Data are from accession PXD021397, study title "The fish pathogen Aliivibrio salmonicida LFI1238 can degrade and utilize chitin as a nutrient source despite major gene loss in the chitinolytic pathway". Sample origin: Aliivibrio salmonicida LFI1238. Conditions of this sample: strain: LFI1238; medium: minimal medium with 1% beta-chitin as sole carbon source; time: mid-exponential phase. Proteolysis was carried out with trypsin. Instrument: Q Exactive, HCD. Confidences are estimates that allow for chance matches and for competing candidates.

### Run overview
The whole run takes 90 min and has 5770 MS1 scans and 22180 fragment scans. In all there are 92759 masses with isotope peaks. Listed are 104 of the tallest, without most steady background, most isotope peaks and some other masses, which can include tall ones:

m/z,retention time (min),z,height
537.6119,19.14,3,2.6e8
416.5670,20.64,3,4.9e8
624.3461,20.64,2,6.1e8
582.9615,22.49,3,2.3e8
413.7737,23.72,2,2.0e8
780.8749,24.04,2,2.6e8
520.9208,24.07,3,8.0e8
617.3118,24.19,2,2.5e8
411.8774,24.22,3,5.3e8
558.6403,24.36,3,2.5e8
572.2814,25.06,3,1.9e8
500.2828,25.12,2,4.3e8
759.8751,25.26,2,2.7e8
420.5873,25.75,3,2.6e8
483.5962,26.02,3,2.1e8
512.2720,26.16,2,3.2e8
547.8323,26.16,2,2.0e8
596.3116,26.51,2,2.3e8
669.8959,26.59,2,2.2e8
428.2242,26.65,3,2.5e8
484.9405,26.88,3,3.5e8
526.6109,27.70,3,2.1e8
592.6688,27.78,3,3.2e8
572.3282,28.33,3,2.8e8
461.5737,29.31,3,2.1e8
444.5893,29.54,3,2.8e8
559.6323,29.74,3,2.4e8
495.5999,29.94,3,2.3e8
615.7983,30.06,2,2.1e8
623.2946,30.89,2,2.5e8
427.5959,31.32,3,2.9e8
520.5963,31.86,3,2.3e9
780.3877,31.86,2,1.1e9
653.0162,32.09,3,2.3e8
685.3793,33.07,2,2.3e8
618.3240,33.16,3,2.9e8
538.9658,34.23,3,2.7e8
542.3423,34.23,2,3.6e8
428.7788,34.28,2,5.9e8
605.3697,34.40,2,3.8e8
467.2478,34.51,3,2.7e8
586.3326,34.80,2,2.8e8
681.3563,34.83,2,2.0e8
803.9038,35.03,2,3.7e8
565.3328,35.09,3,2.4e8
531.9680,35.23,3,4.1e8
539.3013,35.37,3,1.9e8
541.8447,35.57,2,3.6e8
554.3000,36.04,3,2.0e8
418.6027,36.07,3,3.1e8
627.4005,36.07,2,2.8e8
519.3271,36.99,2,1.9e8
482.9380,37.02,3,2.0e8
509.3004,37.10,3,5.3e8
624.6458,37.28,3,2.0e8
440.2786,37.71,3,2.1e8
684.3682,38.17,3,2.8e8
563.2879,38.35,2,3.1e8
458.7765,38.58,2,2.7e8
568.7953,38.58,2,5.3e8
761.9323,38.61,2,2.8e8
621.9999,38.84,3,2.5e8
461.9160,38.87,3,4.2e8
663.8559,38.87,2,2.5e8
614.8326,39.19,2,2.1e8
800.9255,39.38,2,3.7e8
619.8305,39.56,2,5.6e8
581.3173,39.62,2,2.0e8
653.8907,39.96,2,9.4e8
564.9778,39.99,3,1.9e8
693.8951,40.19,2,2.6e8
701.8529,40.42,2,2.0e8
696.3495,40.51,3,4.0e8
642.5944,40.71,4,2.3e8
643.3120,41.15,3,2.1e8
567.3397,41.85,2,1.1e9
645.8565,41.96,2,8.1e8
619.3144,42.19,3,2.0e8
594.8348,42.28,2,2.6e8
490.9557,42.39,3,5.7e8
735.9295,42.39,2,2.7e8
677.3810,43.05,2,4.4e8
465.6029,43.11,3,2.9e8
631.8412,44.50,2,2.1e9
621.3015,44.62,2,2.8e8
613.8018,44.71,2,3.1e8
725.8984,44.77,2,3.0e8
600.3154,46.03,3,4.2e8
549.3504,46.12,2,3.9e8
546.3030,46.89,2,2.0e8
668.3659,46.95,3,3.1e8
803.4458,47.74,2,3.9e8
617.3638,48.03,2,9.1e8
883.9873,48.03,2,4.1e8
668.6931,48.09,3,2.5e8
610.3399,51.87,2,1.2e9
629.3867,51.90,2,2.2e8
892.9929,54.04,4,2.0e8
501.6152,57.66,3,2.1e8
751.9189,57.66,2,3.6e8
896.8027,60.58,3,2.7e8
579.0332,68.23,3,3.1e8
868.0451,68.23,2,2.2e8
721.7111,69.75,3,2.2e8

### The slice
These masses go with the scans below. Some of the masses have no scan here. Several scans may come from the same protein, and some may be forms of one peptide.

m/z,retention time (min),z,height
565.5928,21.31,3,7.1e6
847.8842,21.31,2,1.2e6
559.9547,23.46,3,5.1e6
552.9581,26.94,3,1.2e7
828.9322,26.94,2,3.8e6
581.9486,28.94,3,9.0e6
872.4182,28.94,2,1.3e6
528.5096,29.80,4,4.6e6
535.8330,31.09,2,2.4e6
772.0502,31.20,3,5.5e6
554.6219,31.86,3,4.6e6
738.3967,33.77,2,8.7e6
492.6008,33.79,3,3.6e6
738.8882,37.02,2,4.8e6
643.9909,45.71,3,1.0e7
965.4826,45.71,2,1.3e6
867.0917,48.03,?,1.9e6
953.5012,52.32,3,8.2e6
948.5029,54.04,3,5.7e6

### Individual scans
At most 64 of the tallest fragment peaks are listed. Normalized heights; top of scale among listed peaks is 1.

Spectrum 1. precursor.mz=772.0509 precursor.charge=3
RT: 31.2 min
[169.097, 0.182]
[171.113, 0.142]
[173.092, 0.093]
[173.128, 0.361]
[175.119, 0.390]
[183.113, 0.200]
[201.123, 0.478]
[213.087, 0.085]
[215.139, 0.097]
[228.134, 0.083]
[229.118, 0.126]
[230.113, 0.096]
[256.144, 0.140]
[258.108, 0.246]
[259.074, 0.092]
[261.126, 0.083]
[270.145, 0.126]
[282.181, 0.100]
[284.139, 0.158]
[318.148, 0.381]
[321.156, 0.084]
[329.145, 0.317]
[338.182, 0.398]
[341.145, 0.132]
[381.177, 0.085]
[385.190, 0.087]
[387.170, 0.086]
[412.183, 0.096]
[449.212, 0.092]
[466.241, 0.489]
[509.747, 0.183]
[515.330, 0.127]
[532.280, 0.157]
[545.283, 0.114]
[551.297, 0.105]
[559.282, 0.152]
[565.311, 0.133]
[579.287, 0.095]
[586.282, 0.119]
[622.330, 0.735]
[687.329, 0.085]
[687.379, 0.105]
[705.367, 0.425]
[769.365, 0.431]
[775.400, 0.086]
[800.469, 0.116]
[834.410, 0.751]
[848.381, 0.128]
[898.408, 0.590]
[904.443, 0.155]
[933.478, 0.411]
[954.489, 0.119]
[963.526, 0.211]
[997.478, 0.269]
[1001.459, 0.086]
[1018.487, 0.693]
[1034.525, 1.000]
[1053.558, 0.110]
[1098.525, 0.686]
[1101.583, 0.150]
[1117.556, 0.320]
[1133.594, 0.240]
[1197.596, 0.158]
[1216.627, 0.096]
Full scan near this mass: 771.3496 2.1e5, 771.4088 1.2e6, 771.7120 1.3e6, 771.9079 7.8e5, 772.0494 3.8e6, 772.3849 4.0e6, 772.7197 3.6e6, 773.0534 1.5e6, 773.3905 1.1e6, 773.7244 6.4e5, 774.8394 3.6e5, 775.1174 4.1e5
Assignment: GLM(ox)LTKDENVVTVEM(ox)GVQYR
P(correct): 99%
Also possible: -
Protein: Protein HflK (hflK, B6EMQ5)
Peak assignments: 171.113: b2, 173.128: int. VT-CO, 175.119: y1, 183.113: int. VT-H2O, 201.123: int. VT, 215.139: int. LT, 228.134: int. VQ, 229.118: int. VE, 261.126: int. LM(ox), 318.148: b3, 321.156: y2-NH3, 338.182: y2, 385.190: y6^2+, 449.212: y3-NH3, 466.241: y3, 509.747: b9^2+, 532.280: b5, 559.282: b10^2+, 565.311: y4, 622.330: y5, 705.367: y6-CH4SO, 769.365: y6, 775.400: b7, 834.410: y7-CH4SO, 898.408: y7, 904.443: b8, 933.478: y8-CH4SO, 954.489: b9-CH4SO, 997.478: y8, 1001.459: b9-NH3, 1018.487: b9, 1034.525: y9-CH4SO, 1053.558: b10-CH4SO, 1098.525: y9, 1117.556: b10, 1133.594: y10-CH4SO, 1197.596: y10, 1216.627: b11

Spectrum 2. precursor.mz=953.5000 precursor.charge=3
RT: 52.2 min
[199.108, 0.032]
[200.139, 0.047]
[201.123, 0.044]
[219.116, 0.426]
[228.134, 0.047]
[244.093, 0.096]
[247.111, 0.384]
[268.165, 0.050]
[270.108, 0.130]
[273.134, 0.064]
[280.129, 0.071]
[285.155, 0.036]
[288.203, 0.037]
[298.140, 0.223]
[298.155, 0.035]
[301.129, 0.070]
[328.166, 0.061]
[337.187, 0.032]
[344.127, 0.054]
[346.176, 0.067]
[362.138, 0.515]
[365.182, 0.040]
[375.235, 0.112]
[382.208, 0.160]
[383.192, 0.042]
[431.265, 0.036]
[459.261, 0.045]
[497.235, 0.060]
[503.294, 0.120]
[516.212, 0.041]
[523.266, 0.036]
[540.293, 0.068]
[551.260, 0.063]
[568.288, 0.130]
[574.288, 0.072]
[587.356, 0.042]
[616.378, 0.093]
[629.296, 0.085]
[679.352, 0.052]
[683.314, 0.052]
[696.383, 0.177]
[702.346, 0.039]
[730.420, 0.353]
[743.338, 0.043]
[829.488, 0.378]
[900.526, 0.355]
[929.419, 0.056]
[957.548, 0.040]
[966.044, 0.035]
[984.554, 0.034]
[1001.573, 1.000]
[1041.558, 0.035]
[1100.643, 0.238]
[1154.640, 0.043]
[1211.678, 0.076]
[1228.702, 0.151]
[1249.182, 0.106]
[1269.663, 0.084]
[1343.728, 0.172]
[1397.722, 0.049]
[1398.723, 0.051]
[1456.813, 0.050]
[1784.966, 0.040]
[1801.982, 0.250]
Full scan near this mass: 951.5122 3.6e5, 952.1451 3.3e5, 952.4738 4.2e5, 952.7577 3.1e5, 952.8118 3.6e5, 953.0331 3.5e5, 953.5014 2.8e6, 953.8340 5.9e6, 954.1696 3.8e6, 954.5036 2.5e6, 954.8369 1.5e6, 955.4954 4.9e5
Assignment: M(ox)VDPGLNWKPTFIDQVTAVNIQSIR
P(correct): 99%
Also possible: -
Protein: Protein HflK (hflK, B6EMQ5)
Peak assignments: 199.108: int. PT, 200.139: int. LN-CO, 201.123: int. VT, 219.116: a2, 228.134: int. LN, 244.093: int. DQ, 247.111: b2, 268.165: int. PGL, 270.108: int. DPG, 273.134: int. NW-CO, 285.155: int. GLN, 288.203: y2, 298.140: b3-CH4SO, 301.129: int. NW, 328.166: int. PTF-H2O, 344.127: b3-H2O, 346.176: int. PTF, 362.138: b3, 375.235: y3, 382.208: int. PGLN, 383.192: int. DPGL, 459.261: int. PTFI, 503.294: y4, 516.212: b5, 568.288: int. PGLNW, 574.288: int. PTFID, 616.378: y5, 629.296: b6, 696.383: int. PGLNWK, 702.346: int. PTFIDQ, 730.420: y6, 743.338: b7, 829.488: y7, 900.526: y8, 929.419: b8, 984.554: y9-NH3, 1001.573: y9, 1100.643: y10, 1211.678: y11-NH3, 1228.702: y11, 1249.182: y22^2+, 1343.728: y12, 1456.813: y13, 1784.966: y16-NH3, 1801.982: y16

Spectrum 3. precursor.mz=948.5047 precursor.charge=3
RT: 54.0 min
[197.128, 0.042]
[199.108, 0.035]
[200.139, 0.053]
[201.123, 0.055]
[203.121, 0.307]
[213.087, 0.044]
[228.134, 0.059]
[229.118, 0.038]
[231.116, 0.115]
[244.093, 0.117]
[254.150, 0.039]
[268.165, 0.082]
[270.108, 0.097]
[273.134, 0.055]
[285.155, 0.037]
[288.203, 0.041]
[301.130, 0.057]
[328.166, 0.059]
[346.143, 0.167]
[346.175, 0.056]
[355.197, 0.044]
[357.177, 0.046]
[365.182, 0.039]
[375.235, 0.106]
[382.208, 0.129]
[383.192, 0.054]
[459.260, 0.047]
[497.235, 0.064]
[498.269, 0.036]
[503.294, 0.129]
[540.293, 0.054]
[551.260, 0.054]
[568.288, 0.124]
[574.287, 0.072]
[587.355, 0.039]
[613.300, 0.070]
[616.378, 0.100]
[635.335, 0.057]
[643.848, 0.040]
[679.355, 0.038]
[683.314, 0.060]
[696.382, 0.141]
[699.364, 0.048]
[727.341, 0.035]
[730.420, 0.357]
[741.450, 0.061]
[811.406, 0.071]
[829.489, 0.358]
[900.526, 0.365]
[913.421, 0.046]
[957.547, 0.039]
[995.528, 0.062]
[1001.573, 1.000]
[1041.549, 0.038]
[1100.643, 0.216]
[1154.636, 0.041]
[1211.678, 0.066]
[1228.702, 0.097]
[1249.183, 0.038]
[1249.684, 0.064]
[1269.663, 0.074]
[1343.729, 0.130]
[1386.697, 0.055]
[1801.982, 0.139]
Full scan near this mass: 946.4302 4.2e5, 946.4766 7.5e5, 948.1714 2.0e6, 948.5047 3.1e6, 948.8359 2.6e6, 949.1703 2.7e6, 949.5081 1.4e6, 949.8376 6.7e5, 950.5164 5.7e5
Assignment: MVDPGLNWKPTFIDQVTAVNIQSIR at M+1
P(correct): 99%
Also possible: -
Protein: Protein HflK (hflK, B6EMQ5)
Peak assignments: 199.108: int. PT, 200.139: int. LN-CO, 201.123: int. VT, 203.121: a2, 213.087: int. DP, 228.134: int. LN, 229.118: int. ID, 231.116: b2, 244.093: int. DQ, 268.165: int. PGL, 270.108: int. DPG, 273.134: int. NW-CO, 285.155: int. GLN, 288.203: y2, 301.130: int. NW, 328.166: int. PTF-H2O, 346.143: b3, 346.175: int. PTF, 357.177: int. IDQ, 375.235: y3, 382.208: int. PGLN, 383.192: int. DPGL, 459.260: int. PTFI, 503.294: y4, 568.288: int. PGLNW, 574.287: int. PTFID, 613.300: b6, 616.378: y5, 696.382: int. PGLNWK, 727.341: b7, 730.420: y6, 829.489: y7, 900.526: y8, 913.421: b8, 1001.573: y9, 1100.643: y10, 1211.678: y11-NH3, 1228.702: y11, 1249.183: y22^2+, 1249.684: y22^2+ M+1, 1343.729: y12, 1386.697: b12, 1801.982: y16

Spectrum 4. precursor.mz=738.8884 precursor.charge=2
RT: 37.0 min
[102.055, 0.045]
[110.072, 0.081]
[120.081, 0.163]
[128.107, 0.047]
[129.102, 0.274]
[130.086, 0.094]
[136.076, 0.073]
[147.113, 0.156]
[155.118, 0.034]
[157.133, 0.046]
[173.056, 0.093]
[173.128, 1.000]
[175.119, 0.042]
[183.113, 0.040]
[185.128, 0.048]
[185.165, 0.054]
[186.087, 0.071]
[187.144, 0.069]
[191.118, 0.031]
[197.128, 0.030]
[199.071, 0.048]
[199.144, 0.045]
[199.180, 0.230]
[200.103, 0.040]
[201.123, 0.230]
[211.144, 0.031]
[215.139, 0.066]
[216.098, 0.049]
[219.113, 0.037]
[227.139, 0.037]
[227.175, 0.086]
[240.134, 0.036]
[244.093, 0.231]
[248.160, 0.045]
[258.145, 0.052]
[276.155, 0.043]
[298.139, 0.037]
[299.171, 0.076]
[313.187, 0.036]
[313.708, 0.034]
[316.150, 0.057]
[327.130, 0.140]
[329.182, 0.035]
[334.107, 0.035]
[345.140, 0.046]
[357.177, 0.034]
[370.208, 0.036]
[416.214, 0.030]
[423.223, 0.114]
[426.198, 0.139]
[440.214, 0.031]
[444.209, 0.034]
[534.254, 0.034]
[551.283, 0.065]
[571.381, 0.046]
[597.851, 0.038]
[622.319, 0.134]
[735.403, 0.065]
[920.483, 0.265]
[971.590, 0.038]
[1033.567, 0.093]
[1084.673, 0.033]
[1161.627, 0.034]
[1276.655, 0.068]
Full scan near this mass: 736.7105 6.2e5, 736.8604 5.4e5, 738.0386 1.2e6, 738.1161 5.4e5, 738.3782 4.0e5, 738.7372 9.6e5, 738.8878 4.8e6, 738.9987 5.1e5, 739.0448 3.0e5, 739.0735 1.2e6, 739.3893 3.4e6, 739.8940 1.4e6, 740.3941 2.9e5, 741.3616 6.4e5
Assignment: TVN(deam)GAIGQIAQFEK
P(correct): 99%
Also possible: -
Protein: Protein HflK (hflK, B6EMQ5)
Peak assignments: 102.055: Imm-E, 120.081: Imm-F, 129.102: y1-H2O, 130.086: y1-NH3, 147.113: y1, 157.133: int. AI-CO, 173.056: int. N(deam)G, 173.128: a2, 183.113: b2-H2O, 185.128: int. AI, 186.087: int. GQ, 200.103: int. AQ, 201.123: b2, 244.093: int. N(deam)GA, 258.145: y2-H2O, 276.155: y2, 298.139: b3-H2O, 299.171: int. IGQ, 313.187: int. QIA, 316.150: b3, 357.177: int. N(deam)GAI, 370.208: int. AIGQ, 416.214: a5, 423.223: y3, 426.198: b5-H2O, 444.209: b5, 534.254: y4-NH3, 551.283: y4, 622.319: y5, 735.403: y6, 920.483: y8, 1033.567: y9, 1161.627: y11, 1276.655: y12

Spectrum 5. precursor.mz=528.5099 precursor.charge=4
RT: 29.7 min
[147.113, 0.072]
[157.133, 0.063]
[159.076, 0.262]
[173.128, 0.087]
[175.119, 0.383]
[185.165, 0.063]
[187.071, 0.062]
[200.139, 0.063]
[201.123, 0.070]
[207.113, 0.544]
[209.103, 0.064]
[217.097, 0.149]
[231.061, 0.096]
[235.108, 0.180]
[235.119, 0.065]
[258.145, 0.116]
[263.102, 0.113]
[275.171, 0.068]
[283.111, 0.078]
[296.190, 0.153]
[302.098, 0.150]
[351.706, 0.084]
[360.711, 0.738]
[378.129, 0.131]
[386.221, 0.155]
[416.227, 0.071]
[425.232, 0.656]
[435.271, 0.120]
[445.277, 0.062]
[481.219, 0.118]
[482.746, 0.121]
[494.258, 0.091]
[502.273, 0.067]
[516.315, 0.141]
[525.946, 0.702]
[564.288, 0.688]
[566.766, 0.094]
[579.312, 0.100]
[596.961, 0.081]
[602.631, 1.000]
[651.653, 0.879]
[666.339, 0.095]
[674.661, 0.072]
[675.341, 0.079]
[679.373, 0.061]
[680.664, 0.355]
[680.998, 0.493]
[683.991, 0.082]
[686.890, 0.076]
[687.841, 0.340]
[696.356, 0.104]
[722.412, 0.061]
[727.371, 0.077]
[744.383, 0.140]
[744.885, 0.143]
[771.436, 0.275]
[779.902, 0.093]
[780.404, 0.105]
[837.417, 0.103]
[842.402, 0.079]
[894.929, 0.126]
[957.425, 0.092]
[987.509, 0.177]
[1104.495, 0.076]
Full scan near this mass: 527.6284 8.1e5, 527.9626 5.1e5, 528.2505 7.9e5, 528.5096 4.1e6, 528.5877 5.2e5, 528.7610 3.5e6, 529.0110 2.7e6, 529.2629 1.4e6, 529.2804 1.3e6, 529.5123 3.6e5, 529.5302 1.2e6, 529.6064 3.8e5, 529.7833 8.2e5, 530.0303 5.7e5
Assignment: ASFDDAIAAREDEERFIR
P(correct): 99%
Also possible: -
Protein: Protein HflK (hflK, B6EMQ5)
Peak assignments: 159.076: b2, 175.119: y1, 187.071: int. DA, 207.113: int. SF-CO, 217.097: int. SF-H2O, 231.061: int. DD, 235.108: int. SF, 263.102: int. FD, 296.190: y4^2+, 302.098: int. DDA, 351.706: y5-H2O^2+, 360.711: y5^2+, 378.129: int. FDD, 416.227: y6-H2O^2+, 425.232: y6^2+, 435.271: y3, 482.746: y7^2+, 525.946: y13^3+, 564.288: y14^3+, 602.631: y15^3+, 651.653: y16^3+, 680.664: y17^3+, 680.998: y17^3+ M+1, 687.841: y11-NH3^2+, 696.356: y11^2+, 744.383: y12-NH3^2+, 744.885: y12-NH3^2+ M+1, 779.902: y13-NH3^2+, 780.404: y13-NH3^2+ M+1, 837.417: y14-NH3^2+, 894.929: y15-NH3^2+

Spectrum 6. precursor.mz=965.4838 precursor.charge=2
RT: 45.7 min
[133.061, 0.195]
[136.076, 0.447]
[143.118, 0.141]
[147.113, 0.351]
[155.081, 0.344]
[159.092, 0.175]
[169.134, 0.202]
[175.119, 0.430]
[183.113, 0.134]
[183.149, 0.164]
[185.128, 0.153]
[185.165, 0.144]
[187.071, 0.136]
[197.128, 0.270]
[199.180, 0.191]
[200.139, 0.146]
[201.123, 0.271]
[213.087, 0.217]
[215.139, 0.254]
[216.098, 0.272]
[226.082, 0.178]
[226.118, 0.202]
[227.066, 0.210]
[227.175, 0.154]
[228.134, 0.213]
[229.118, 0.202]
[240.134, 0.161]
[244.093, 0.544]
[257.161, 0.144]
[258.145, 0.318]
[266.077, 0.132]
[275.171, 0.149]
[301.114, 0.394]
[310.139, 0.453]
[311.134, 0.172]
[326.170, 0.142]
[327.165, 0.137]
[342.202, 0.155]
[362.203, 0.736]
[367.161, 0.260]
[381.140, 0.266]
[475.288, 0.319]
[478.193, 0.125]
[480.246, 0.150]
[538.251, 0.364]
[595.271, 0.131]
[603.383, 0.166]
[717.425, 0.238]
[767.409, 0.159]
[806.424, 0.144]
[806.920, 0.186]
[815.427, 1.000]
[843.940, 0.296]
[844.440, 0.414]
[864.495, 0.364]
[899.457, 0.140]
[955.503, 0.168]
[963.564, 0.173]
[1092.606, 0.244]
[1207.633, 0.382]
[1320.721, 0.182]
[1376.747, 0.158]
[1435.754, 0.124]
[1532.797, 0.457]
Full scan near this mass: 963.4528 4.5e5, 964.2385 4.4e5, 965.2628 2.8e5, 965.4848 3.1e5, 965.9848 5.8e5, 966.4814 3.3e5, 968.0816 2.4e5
Assignment: DQGPPDLDEVFNKLSQK
P(correct): 99%
Also possible: -
Protein: Protein HflK (hflK, B6EMQ5)
Peak assignments: 147.113: y1, 155.081: int. GP, 183.113: int. LS-H2O, 201.123: int. LS, 213.087: int. PD, 216.098: a2, 226.082: b2-H2O, 227.066: b2-NH3, 229.118: int. DL, 244.093: b2, 257.161: y2-H2O, 258.145: y2-NH3, 275.171: y2, 301.114: b3, 310.139: int. PPD, 326.170: int. PDL, 362.203: y3, 367.161: int. GPPD, 381.140: b4-NH3, 475.288: y4, 478.193: b5-NH3, 538.251: int. PPDLD, 603.383: y5, 717.425: y6, 806.424: y14-H2O^2+, 806.920: y14-NH3^2+, 815.427: y14^2+, 843.940: y15^2+, 844.440: y15^2+ M+1, 864.495: y7, 899.457: y16-NH3^2+, 963.564: y8, 1092.606: y9, 1207.633: y10, 1320.721: y11, 1435.754: y12, 1532.797: y13

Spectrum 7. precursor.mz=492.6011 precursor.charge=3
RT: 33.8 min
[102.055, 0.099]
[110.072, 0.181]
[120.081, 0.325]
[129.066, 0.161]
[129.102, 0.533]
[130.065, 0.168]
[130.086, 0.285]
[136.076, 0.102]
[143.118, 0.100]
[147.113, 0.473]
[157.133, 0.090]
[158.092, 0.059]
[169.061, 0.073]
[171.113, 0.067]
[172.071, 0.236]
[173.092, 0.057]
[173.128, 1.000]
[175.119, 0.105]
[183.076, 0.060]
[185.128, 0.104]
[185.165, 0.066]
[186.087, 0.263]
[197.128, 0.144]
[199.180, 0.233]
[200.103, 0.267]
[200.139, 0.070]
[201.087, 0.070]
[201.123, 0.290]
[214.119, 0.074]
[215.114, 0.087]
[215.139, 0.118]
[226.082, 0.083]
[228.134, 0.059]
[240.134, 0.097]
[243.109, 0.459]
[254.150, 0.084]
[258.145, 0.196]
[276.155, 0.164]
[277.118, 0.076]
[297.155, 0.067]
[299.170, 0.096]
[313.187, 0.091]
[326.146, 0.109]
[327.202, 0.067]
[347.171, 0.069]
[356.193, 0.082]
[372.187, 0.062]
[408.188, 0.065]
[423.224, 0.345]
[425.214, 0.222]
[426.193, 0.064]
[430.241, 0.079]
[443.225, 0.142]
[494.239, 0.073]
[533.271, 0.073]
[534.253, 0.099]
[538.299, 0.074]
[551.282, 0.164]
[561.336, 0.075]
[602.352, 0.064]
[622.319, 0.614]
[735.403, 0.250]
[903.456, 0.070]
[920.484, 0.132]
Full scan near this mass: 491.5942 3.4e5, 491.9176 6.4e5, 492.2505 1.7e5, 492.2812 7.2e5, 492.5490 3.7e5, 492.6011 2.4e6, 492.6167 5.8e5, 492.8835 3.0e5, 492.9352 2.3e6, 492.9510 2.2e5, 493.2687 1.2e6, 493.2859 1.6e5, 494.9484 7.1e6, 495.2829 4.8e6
Compared with scan 4, this peptide measures about 0.98 Da lighter. Recurring here: that scan's b2, y1, y2, y3, y4, y5, y6 and y8. Moved by the same mass: that scan's b5 to 443.225.
Assignment: TVNGAIGQIAQFEK
P(correct): 99%
Also possible: -
Protein: Protein HflK (hflK, B6EMQ5)
Peak assignments: 102.055: Imm-E, 120.081: Imm-F, 129.066: int. GA, 129.102: y1-H2O, 130.086: y1-NH3, 143.118: int. IG-CO, 147.113: y1, 157.133: int. AI-CO, 158.092: int. GQ-CO, 171.113: int. IG, 172.071: int. NG, 173.128: a2, 185.128: int. AI, 186.087: int. GQ, 200.103: int. AQ, 201.123: b2, 214.119: int. VN, 243.109: int. NGA, 258.145: y2-H2O, 276.155: y2, 277.118: int. FE, 297.155: b3-H2O, 299.170: int. IGQ, 313.187: int. QIA, 347.171: int. AQF, 356.193: int. NGAI, 372.187: b4, 423.224: y3, 425.214: b5-H2O, 426.193: b5-NH3, 443.225: b5, 533.271: y4-H2O, 534.253: y4-NH3, 538.299: b6-H2O, 551.282: y4, 622.319: y5, 735.403: y6, 903.456: y8-NH3, 920.484: y8

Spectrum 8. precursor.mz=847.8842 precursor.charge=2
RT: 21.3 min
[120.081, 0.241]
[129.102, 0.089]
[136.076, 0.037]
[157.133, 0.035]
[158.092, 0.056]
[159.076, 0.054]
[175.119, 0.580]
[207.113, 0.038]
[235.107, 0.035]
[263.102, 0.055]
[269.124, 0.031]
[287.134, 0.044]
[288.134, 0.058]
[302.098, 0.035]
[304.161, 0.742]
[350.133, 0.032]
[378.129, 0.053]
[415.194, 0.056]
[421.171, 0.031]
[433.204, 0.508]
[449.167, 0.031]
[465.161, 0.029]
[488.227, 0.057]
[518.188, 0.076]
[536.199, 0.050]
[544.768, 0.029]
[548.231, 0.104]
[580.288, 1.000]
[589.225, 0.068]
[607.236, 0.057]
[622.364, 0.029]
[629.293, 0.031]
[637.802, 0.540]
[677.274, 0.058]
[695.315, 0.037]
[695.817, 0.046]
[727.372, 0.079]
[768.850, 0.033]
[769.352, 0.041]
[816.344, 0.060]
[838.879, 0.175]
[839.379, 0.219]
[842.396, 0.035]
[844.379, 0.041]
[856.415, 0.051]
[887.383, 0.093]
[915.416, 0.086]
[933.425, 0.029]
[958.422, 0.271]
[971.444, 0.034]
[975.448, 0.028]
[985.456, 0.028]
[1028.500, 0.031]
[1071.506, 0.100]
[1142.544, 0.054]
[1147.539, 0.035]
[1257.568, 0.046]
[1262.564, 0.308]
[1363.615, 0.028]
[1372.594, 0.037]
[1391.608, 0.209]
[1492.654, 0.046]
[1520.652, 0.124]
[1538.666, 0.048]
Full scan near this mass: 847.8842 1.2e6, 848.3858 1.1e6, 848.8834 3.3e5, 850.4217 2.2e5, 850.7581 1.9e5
Relative to scan 5, this peptide measures about 416.26 Da lighter. The peaks in common include that scan's b2 and y1. Moved by the same mass, divided by the ion's charge: scan 5's y11^2+ to 488.227 (y8^2+ here).
Assignment: ASFDDAIAAREDEER
P(correct): 99%
Also possible: -
Protein: Protein HflK (hflK, B6EMQ5)
Peak assignments: 120.081: Imm-F, 158.092: y1-NH3, 159.076: b2, 175.119: y1, 207.113: int. SF-CO, 235.107: int. SF, 263.102: int. FD, 287.134: y2-NH3, 288.134: b3-H2O, 302.098: int. DDA, 304.161: y2, 350.133: int. SFD, 378.129: int. FDD, 415.194: y3-H2O, 421.171: b4, 433.204: y3, 449.167: int. FDDA, 465.161: int. SFDD, 488.227: y8^2+, 518.188: b5-H2O, 536.199: b5, 544.768: y9^2+, 548.231: y4, 580.288: y10^2+, 589.225: b6-H2O, 607.236: b6, 629.293: y11-NH3^2+, 637.802: y11^2+, 677.274: y5, 695.315: y12^2+, 695.817: y12^2+ M+1, 768.850: y13^2+, 769.352: y13^2+ M+1, 816.344: y6-NH3, 838.879: parent-H2O^2+, 839.379: parent-NH3^2+, 844.379: b9-H2O, 887.383: y7-NH3, 958.422: y8-NH3, 975.448: y8, 1071.506: y9-NH3, 1142.544: y10-NH3, 1147.539: b11, 1257.568: y11-NH3, 1262.564: b12, 1363.615: a13, 1372.594: y12-NH3, 1391.608: b13, 1492.654: a14, 1520.652: b14

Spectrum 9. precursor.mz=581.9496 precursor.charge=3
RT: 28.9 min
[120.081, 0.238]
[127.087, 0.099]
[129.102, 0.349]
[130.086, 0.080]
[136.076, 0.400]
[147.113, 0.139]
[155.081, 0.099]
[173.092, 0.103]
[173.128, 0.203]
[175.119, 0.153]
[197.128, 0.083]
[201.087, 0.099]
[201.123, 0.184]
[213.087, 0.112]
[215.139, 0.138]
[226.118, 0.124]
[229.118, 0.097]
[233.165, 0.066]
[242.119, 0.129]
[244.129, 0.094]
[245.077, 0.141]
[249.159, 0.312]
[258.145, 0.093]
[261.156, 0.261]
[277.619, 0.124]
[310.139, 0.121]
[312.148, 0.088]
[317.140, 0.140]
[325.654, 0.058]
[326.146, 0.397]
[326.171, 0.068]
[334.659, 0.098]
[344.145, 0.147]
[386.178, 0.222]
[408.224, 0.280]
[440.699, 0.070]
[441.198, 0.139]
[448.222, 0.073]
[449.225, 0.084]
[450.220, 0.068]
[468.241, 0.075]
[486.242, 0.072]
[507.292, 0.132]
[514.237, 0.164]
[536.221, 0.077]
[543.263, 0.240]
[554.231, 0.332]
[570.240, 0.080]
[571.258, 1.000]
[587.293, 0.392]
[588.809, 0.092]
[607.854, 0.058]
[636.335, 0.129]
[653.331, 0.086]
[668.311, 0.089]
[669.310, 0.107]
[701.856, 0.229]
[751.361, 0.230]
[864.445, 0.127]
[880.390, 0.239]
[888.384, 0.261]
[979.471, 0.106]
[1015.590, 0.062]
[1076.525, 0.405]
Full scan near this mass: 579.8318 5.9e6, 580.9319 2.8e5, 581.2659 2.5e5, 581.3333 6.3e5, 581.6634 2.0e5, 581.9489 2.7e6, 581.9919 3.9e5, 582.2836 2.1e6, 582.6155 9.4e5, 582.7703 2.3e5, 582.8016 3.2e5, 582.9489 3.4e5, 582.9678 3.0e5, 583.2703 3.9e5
Assignment: GGRDQGPPDLDEVFNK
P(correct): 99%
Also possible: -
Protein: Protein HflK (hflK, B6EMQ5)
Peak assignments: 120.081: Imm-F, 127.087: int. GP-CO, 129.102: y1-H2O, 130.086: y1-NH3, 147.113: y1, 155.081: int. GP, 201.123: int. DL-CO, 213.087: int. PD, 229.118: int. DL, 244.129: y2-NH3, 245.077: int. DE, 261.156: y2, 277.619: b6-NH3^2+, 310.139: int. PPD, 325.654: b7-H2O^2+, 326.146: b7-NH3^2+, 326.171: int. PDL, 334.659: b7^2+, 344.145: int. DLD, 386.178: b4, 408.224: y3, 440.699: b9^2+, 441.198: int. PDLD, 486.242: a5, 507.292: y4, 514.237: b5, 543.263: a6, 554.231: b6-NH3, 570.240: int. PDLDE, 571.258: b6, 587.293: y10^2+, 636.335: y5, 668.311: b7, 669.310: int. PDLDEV, 751.361: y6, 864.445: y7, 880.390: b9, 979.471: y8, 1076.525: y9

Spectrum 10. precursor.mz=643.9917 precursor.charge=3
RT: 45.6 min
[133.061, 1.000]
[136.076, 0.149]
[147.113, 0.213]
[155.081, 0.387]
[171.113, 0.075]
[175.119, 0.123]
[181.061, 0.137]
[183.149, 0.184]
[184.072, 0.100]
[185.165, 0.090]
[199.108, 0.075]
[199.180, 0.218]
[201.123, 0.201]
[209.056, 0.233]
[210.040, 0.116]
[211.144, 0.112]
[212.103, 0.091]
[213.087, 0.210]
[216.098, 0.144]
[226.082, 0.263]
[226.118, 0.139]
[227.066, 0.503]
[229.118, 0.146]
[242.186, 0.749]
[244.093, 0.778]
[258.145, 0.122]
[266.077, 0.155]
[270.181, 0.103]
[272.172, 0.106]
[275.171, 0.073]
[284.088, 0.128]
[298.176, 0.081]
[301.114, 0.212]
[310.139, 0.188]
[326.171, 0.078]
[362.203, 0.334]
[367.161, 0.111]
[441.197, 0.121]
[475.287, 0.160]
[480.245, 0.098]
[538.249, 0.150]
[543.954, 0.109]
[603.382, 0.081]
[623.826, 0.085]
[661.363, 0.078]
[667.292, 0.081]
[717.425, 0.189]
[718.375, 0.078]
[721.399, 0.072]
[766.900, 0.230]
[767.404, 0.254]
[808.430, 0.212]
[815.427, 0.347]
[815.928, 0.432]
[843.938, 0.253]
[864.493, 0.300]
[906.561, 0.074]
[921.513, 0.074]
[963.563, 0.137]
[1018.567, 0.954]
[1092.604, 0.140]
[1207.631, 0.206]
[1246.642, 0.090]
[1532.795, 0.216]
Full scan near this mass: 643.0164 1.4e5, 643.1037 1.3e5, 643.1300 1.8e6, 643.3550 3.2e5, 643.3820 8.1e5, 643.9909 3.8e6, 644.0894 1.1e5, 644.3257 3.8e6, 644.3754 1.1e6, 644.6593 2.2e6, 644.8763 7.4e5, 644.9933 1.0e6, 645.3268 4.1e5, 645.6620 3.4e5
The same neutral mass as scan 6, at another charge and at about the same time. Recurring here: that scan's y6, y7, y8, y9, y10, y13, y14^2+ and y15^2+.
Assignment: DQGPPDLDEVFNKLSQK
P(correct): 99%
Also possible: -
Protein: Protein HflK (hflK, B6EMQ5)
Peak assignments: 147.113: y1, 216.098: a2, 226.082: b2-H2O, 227.066: b2-NH3, 244.093: b2, 258.145: y2-NH3, 275.171: y2, 284.088: b3-NH3, 301.114: b3, 310.139: int. PPD, 326.171: int. PDL, 362.203: y3, 367.161: int. GPPD, 441.197: int. PDLD, 475.287: y4, 538.249: int. PPDLD, 543.954: y14^3+, 603.382: y5, 667.292: int. PPDLDE, 717.425: y6, 718.375: y12^2+, 766.900: y13^2+, 767.404: y13^2+ M+1, 815.427: y14^2+, 815.928: y14^2+ M+1, 843.938: y15^2+, 864.493: y7, 963.563: y8, 1092.604: y9, 1207.631: y10, 1532.795: y13

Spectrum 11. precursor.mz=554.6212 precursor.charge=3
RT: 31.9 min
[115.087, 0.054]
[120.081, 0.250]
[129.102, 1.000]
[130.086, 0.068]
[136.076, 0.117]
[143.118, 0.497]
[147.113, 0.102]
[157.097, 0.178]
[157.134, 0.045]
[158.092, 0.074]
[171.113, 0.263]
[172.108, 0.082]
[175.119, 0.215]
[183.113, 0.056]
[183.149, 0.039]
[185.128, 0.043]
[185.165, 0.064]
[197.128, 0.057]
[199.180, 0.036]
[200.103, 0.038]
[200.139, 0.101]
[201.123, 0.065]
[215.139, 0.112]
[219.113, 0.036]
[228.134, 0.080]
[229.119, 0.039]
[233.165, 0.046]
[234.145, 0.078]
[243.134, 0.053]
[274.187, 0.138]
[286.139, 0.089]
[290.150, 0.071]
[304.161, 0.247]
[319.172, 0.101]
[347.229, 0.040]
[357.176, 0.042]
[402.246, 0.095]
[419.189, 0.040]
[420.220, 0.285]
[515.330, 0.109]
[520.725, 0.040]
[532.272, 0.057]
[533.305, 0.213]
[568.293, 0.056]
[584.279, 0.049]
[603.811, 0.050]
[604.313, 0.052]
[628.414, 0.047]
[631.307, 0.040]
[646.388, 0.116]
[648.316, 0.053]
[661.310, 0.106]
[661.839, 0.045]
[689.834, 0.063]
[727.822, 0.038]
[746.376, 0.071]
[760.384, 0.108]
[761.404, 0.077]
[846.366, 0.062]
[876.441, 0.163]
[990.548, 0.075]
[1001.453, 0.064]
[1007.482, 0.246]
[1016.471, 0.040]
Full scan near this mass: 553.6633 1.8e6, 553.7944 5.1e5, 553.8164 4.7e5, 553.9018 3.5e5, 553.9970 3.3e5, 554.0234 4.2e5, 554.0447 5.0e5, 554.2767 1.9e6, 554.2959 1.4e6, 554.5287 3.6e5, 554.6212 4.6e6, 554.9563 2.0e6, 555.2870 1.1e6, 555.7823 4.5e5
Assignment: AVIGDAKMDDILTSGR
P(correct): 99%
Also possible: -
Protein: Protein HflK (hflK, B6EMQ5)
Peak assignments: 143.118: a2, 158.092: y1-NH3, 171.113: b2, 175.119: y1, 286.139: int. IGD, 319.172: y3, 357.176: int. IGDA, 420.220: y4, 533.305: y5, 568.293: y10^2+, 603.811: y11^2+, 604.313: y11^2+ M+1, 646.388: y6, 689.834: y13^2+, 746.376: y14^2+, 876.441: y8, 1007.482: y9, 1016.471: b10

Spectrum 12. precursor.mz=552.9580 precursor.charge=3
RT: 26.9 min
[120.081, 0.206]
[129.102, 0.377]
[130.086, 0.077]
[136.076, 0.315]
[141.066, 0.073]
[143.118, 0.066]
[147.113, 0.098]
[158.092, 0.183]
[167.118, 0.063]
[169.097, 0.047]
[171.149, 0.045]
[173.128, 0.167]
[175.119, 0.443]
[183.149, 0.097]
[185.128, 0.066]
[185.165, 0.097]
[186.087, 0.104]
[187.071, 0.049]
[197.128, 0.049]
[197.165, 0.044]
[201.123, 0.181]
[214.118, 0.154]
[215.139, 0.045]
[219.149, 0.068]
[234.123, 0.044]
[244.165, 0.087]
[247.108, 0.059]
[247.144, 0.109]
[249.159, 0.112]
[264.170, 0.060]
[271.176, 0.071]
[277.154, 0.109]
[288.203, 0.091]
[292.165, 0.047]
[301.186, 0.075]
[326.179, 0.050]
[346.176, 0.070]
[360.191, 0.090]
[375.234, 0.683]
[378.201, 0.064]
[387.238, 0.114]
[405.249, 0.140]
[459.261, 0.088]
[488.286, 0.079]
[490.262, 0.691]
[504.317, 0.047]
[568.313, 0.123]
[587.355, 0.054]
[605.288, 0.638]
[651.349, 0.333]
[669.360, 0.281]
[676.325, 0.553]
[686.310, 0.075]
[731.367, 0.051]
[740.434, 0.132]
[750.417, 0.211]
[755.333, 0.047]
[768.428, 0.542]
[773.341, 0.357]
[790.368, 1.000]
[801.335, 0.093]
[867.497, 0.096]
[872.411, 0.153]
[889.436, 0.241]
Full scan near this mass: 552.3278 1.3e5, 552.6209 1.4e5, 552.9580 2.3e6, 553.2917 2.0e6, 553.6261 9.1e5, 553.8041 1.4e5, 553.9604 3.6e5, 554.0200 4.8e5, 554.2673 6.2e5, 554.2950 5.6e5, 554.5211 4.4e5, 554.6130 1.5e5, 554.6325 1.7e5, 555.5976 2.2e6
Assignment: KYLYTVVNADDSLR
P(correct): 99%
Also possible: -
Protein: Protein HflK (hflK, B6EMQ5)
Peak assignments: 136.076: Imm-Y, 158.092: y1-NH3, 173.128: int. TV-CO, 175.119: y1, 186.087: int. NA, 187.071: int. AD, 201.123: int. TV, 214.118: int. VN, 249.159: int. YL-CO, 264.170: a2, 271.176: y2-NH3, 277.154: int. YL, 288.203: y2, 292.165: b2, 326.179: b5-H2O^2+, 360.191: int. LYT-H2O, 375.234: y3, 378.201: int. LYT, 387.238: b3-H2O, 405.249: b3, 490.262: y4, 568.313: b4, 605.288: y5, 651.349: b5-H2O, 669.360: b5, 676.325: y6, 740.434: a6, 750.417: b6-H2O, 768.428: b6, 773.341: y7-NH3, 790.368: y7, 867.497: b7, 872.411: y8-NH3, 889.436: y8

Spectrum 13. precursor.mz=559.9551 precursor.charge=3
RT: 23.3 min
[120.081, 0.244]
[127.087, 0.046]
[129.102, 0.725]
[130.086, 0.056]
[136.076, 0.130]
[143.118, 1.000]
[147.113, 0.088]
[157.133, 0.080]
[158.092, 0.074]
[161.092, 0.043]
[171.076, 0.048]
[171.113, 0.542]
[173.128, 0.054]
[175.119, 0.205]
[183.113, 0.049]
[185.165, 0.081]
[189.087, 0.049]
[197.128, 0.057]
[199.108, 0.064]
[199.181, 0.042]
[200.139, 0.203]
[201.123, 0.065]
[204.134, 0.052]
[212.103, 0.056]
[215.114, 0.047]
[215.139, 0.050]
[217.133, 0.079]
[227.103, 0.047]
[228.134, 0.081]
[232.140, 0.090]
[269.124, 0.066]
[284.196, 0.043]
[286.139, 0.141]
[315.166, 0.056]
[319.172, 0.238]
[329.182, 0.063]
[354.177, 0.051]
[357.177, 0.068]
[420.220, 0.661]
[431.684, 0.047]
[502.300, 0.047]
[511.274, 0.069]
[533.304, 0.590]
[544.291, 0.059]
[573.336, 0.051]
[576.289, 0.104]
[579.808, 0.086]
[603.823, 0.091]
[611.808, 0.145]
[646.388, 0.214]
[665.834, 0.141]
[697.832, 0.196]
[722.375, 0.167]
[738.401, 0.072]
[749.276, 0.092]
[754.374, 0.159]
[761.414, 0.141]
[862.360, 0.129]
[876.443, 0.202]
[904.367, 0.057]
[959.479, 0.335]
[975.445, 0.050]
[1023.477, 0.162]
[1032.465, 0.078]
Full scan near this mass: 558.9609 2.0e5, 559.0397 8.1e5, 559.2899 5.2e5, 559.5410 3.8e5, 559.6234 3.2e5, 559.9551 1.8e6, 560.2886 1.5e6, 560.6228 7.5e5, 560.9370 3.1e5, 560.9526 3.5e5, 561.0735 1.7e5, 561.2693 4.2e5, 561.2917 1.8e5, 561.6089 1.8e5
Against scan 11, the neutral mass is about 16.00 Da heavier. Recurring here: scan 11's b2, y1, y3, y4, y5, y6 and y8. Shifted by that mass, divided by the ion's charge: scan 11's b10 to 1032.465, y9 to 1023.477, y10^2+ to 576.289, y11^2+ to 611.808, y13^2+ to 697.832.
Assignment: AVIGDAKM(ox)DDILTSGR
P(correct): 99%
Also possible: -
Protein: Protein HflK (hflK, B6EMQ5)
Peak assignments: 143.118: a2, 158.092: y1-NH3, 161.092: int. TS-CO, 171.076: int. TS-H2O, 171.113: b2, 175.119: y1, 189.087: int. TS, 197.128: int. LT-H2O, 200.139: int. AK, 215.114: y2-NH3, 215.139: int. LT, 232.140: y2, 284.196: b3, 286.139: int. IGD, 315.166: int. DAK, 319.172: y3, 357.177: int. IGDA, 420.220: y4, 533.304: y5, 544.291: y10-CH4SO^2+, 576.289: y10^2+, 579.808: y11-CH4SO^2+, 611.808: y11^2+, 646.388: y6, 665.834: y13-CH4SO^2+, 697.832: y13^2+, 722.375: y14-CH4SO^2+, 754.374: y14^2+, 761.414: y7, 876.443: y8, 959.479: y9-CH4SO, 1023.477: y9, 1032.465: b10

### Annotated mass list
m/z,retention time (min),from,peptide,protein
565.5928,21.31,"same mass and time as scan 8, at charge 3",ASFDDAIAAREDEER,hflK
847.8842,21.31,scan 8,ASFDDAIAAREDEER,hflK
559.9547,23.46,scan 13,AVIGDAKM(ox)DDILTSGR,hflK
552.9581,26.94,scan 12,KYLYTVVNADDSLR,hflK
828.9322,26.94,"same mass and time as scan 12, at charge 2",KYLYTVVNADDSLR,hflK
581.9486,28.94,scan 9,GGRDQGPPDLDEVFNK,hflK
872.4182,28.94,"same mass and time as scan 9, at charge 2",GGRDQGPPDLDEVFNK,hflK
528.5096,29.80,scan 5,ASFDDAIAAREDEERFIR,hflK
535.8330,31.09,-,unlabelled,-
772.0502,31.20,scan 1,GLM(ox)LTKDENVVTVEM(ox)GVQYR,hflK
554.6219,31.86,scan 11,AVIGDAKMDDILTSGR,hflK
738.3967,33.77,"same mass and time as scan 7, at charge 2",TVNGAIGQIAQFEK,hflK
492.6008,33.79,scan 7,TVNGAIGQIAQFEK,hflK
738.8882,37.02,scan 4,TVN(deam)GAIGQIAQFEK,hflK
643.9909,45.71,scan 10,DQGPPDLDEVFNKLSQK,hflK
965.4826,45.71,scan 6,DQGPPDLDEVFNKLSQK,hflK
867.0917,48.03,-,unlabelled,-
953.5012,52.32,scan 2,M(ox)VDPGLNWKPTFIDQVTAVNIQSIR,hflK
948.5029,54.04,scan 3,MVDPGLNWKPTFIDQVTAVNIQSIR at M+1,hflK

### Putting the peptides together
- Scans 1, 2, 3, 4, 5, 6, 7, 8, 9, 10, 11, 12 and 13: 9 peptides of Protein HflK (hflK, B6EMQ5). These scans cover residues 30-49, 116-140, 146-165, 171-184, 193-208, 248-265 and 296-309 of its 407 residues.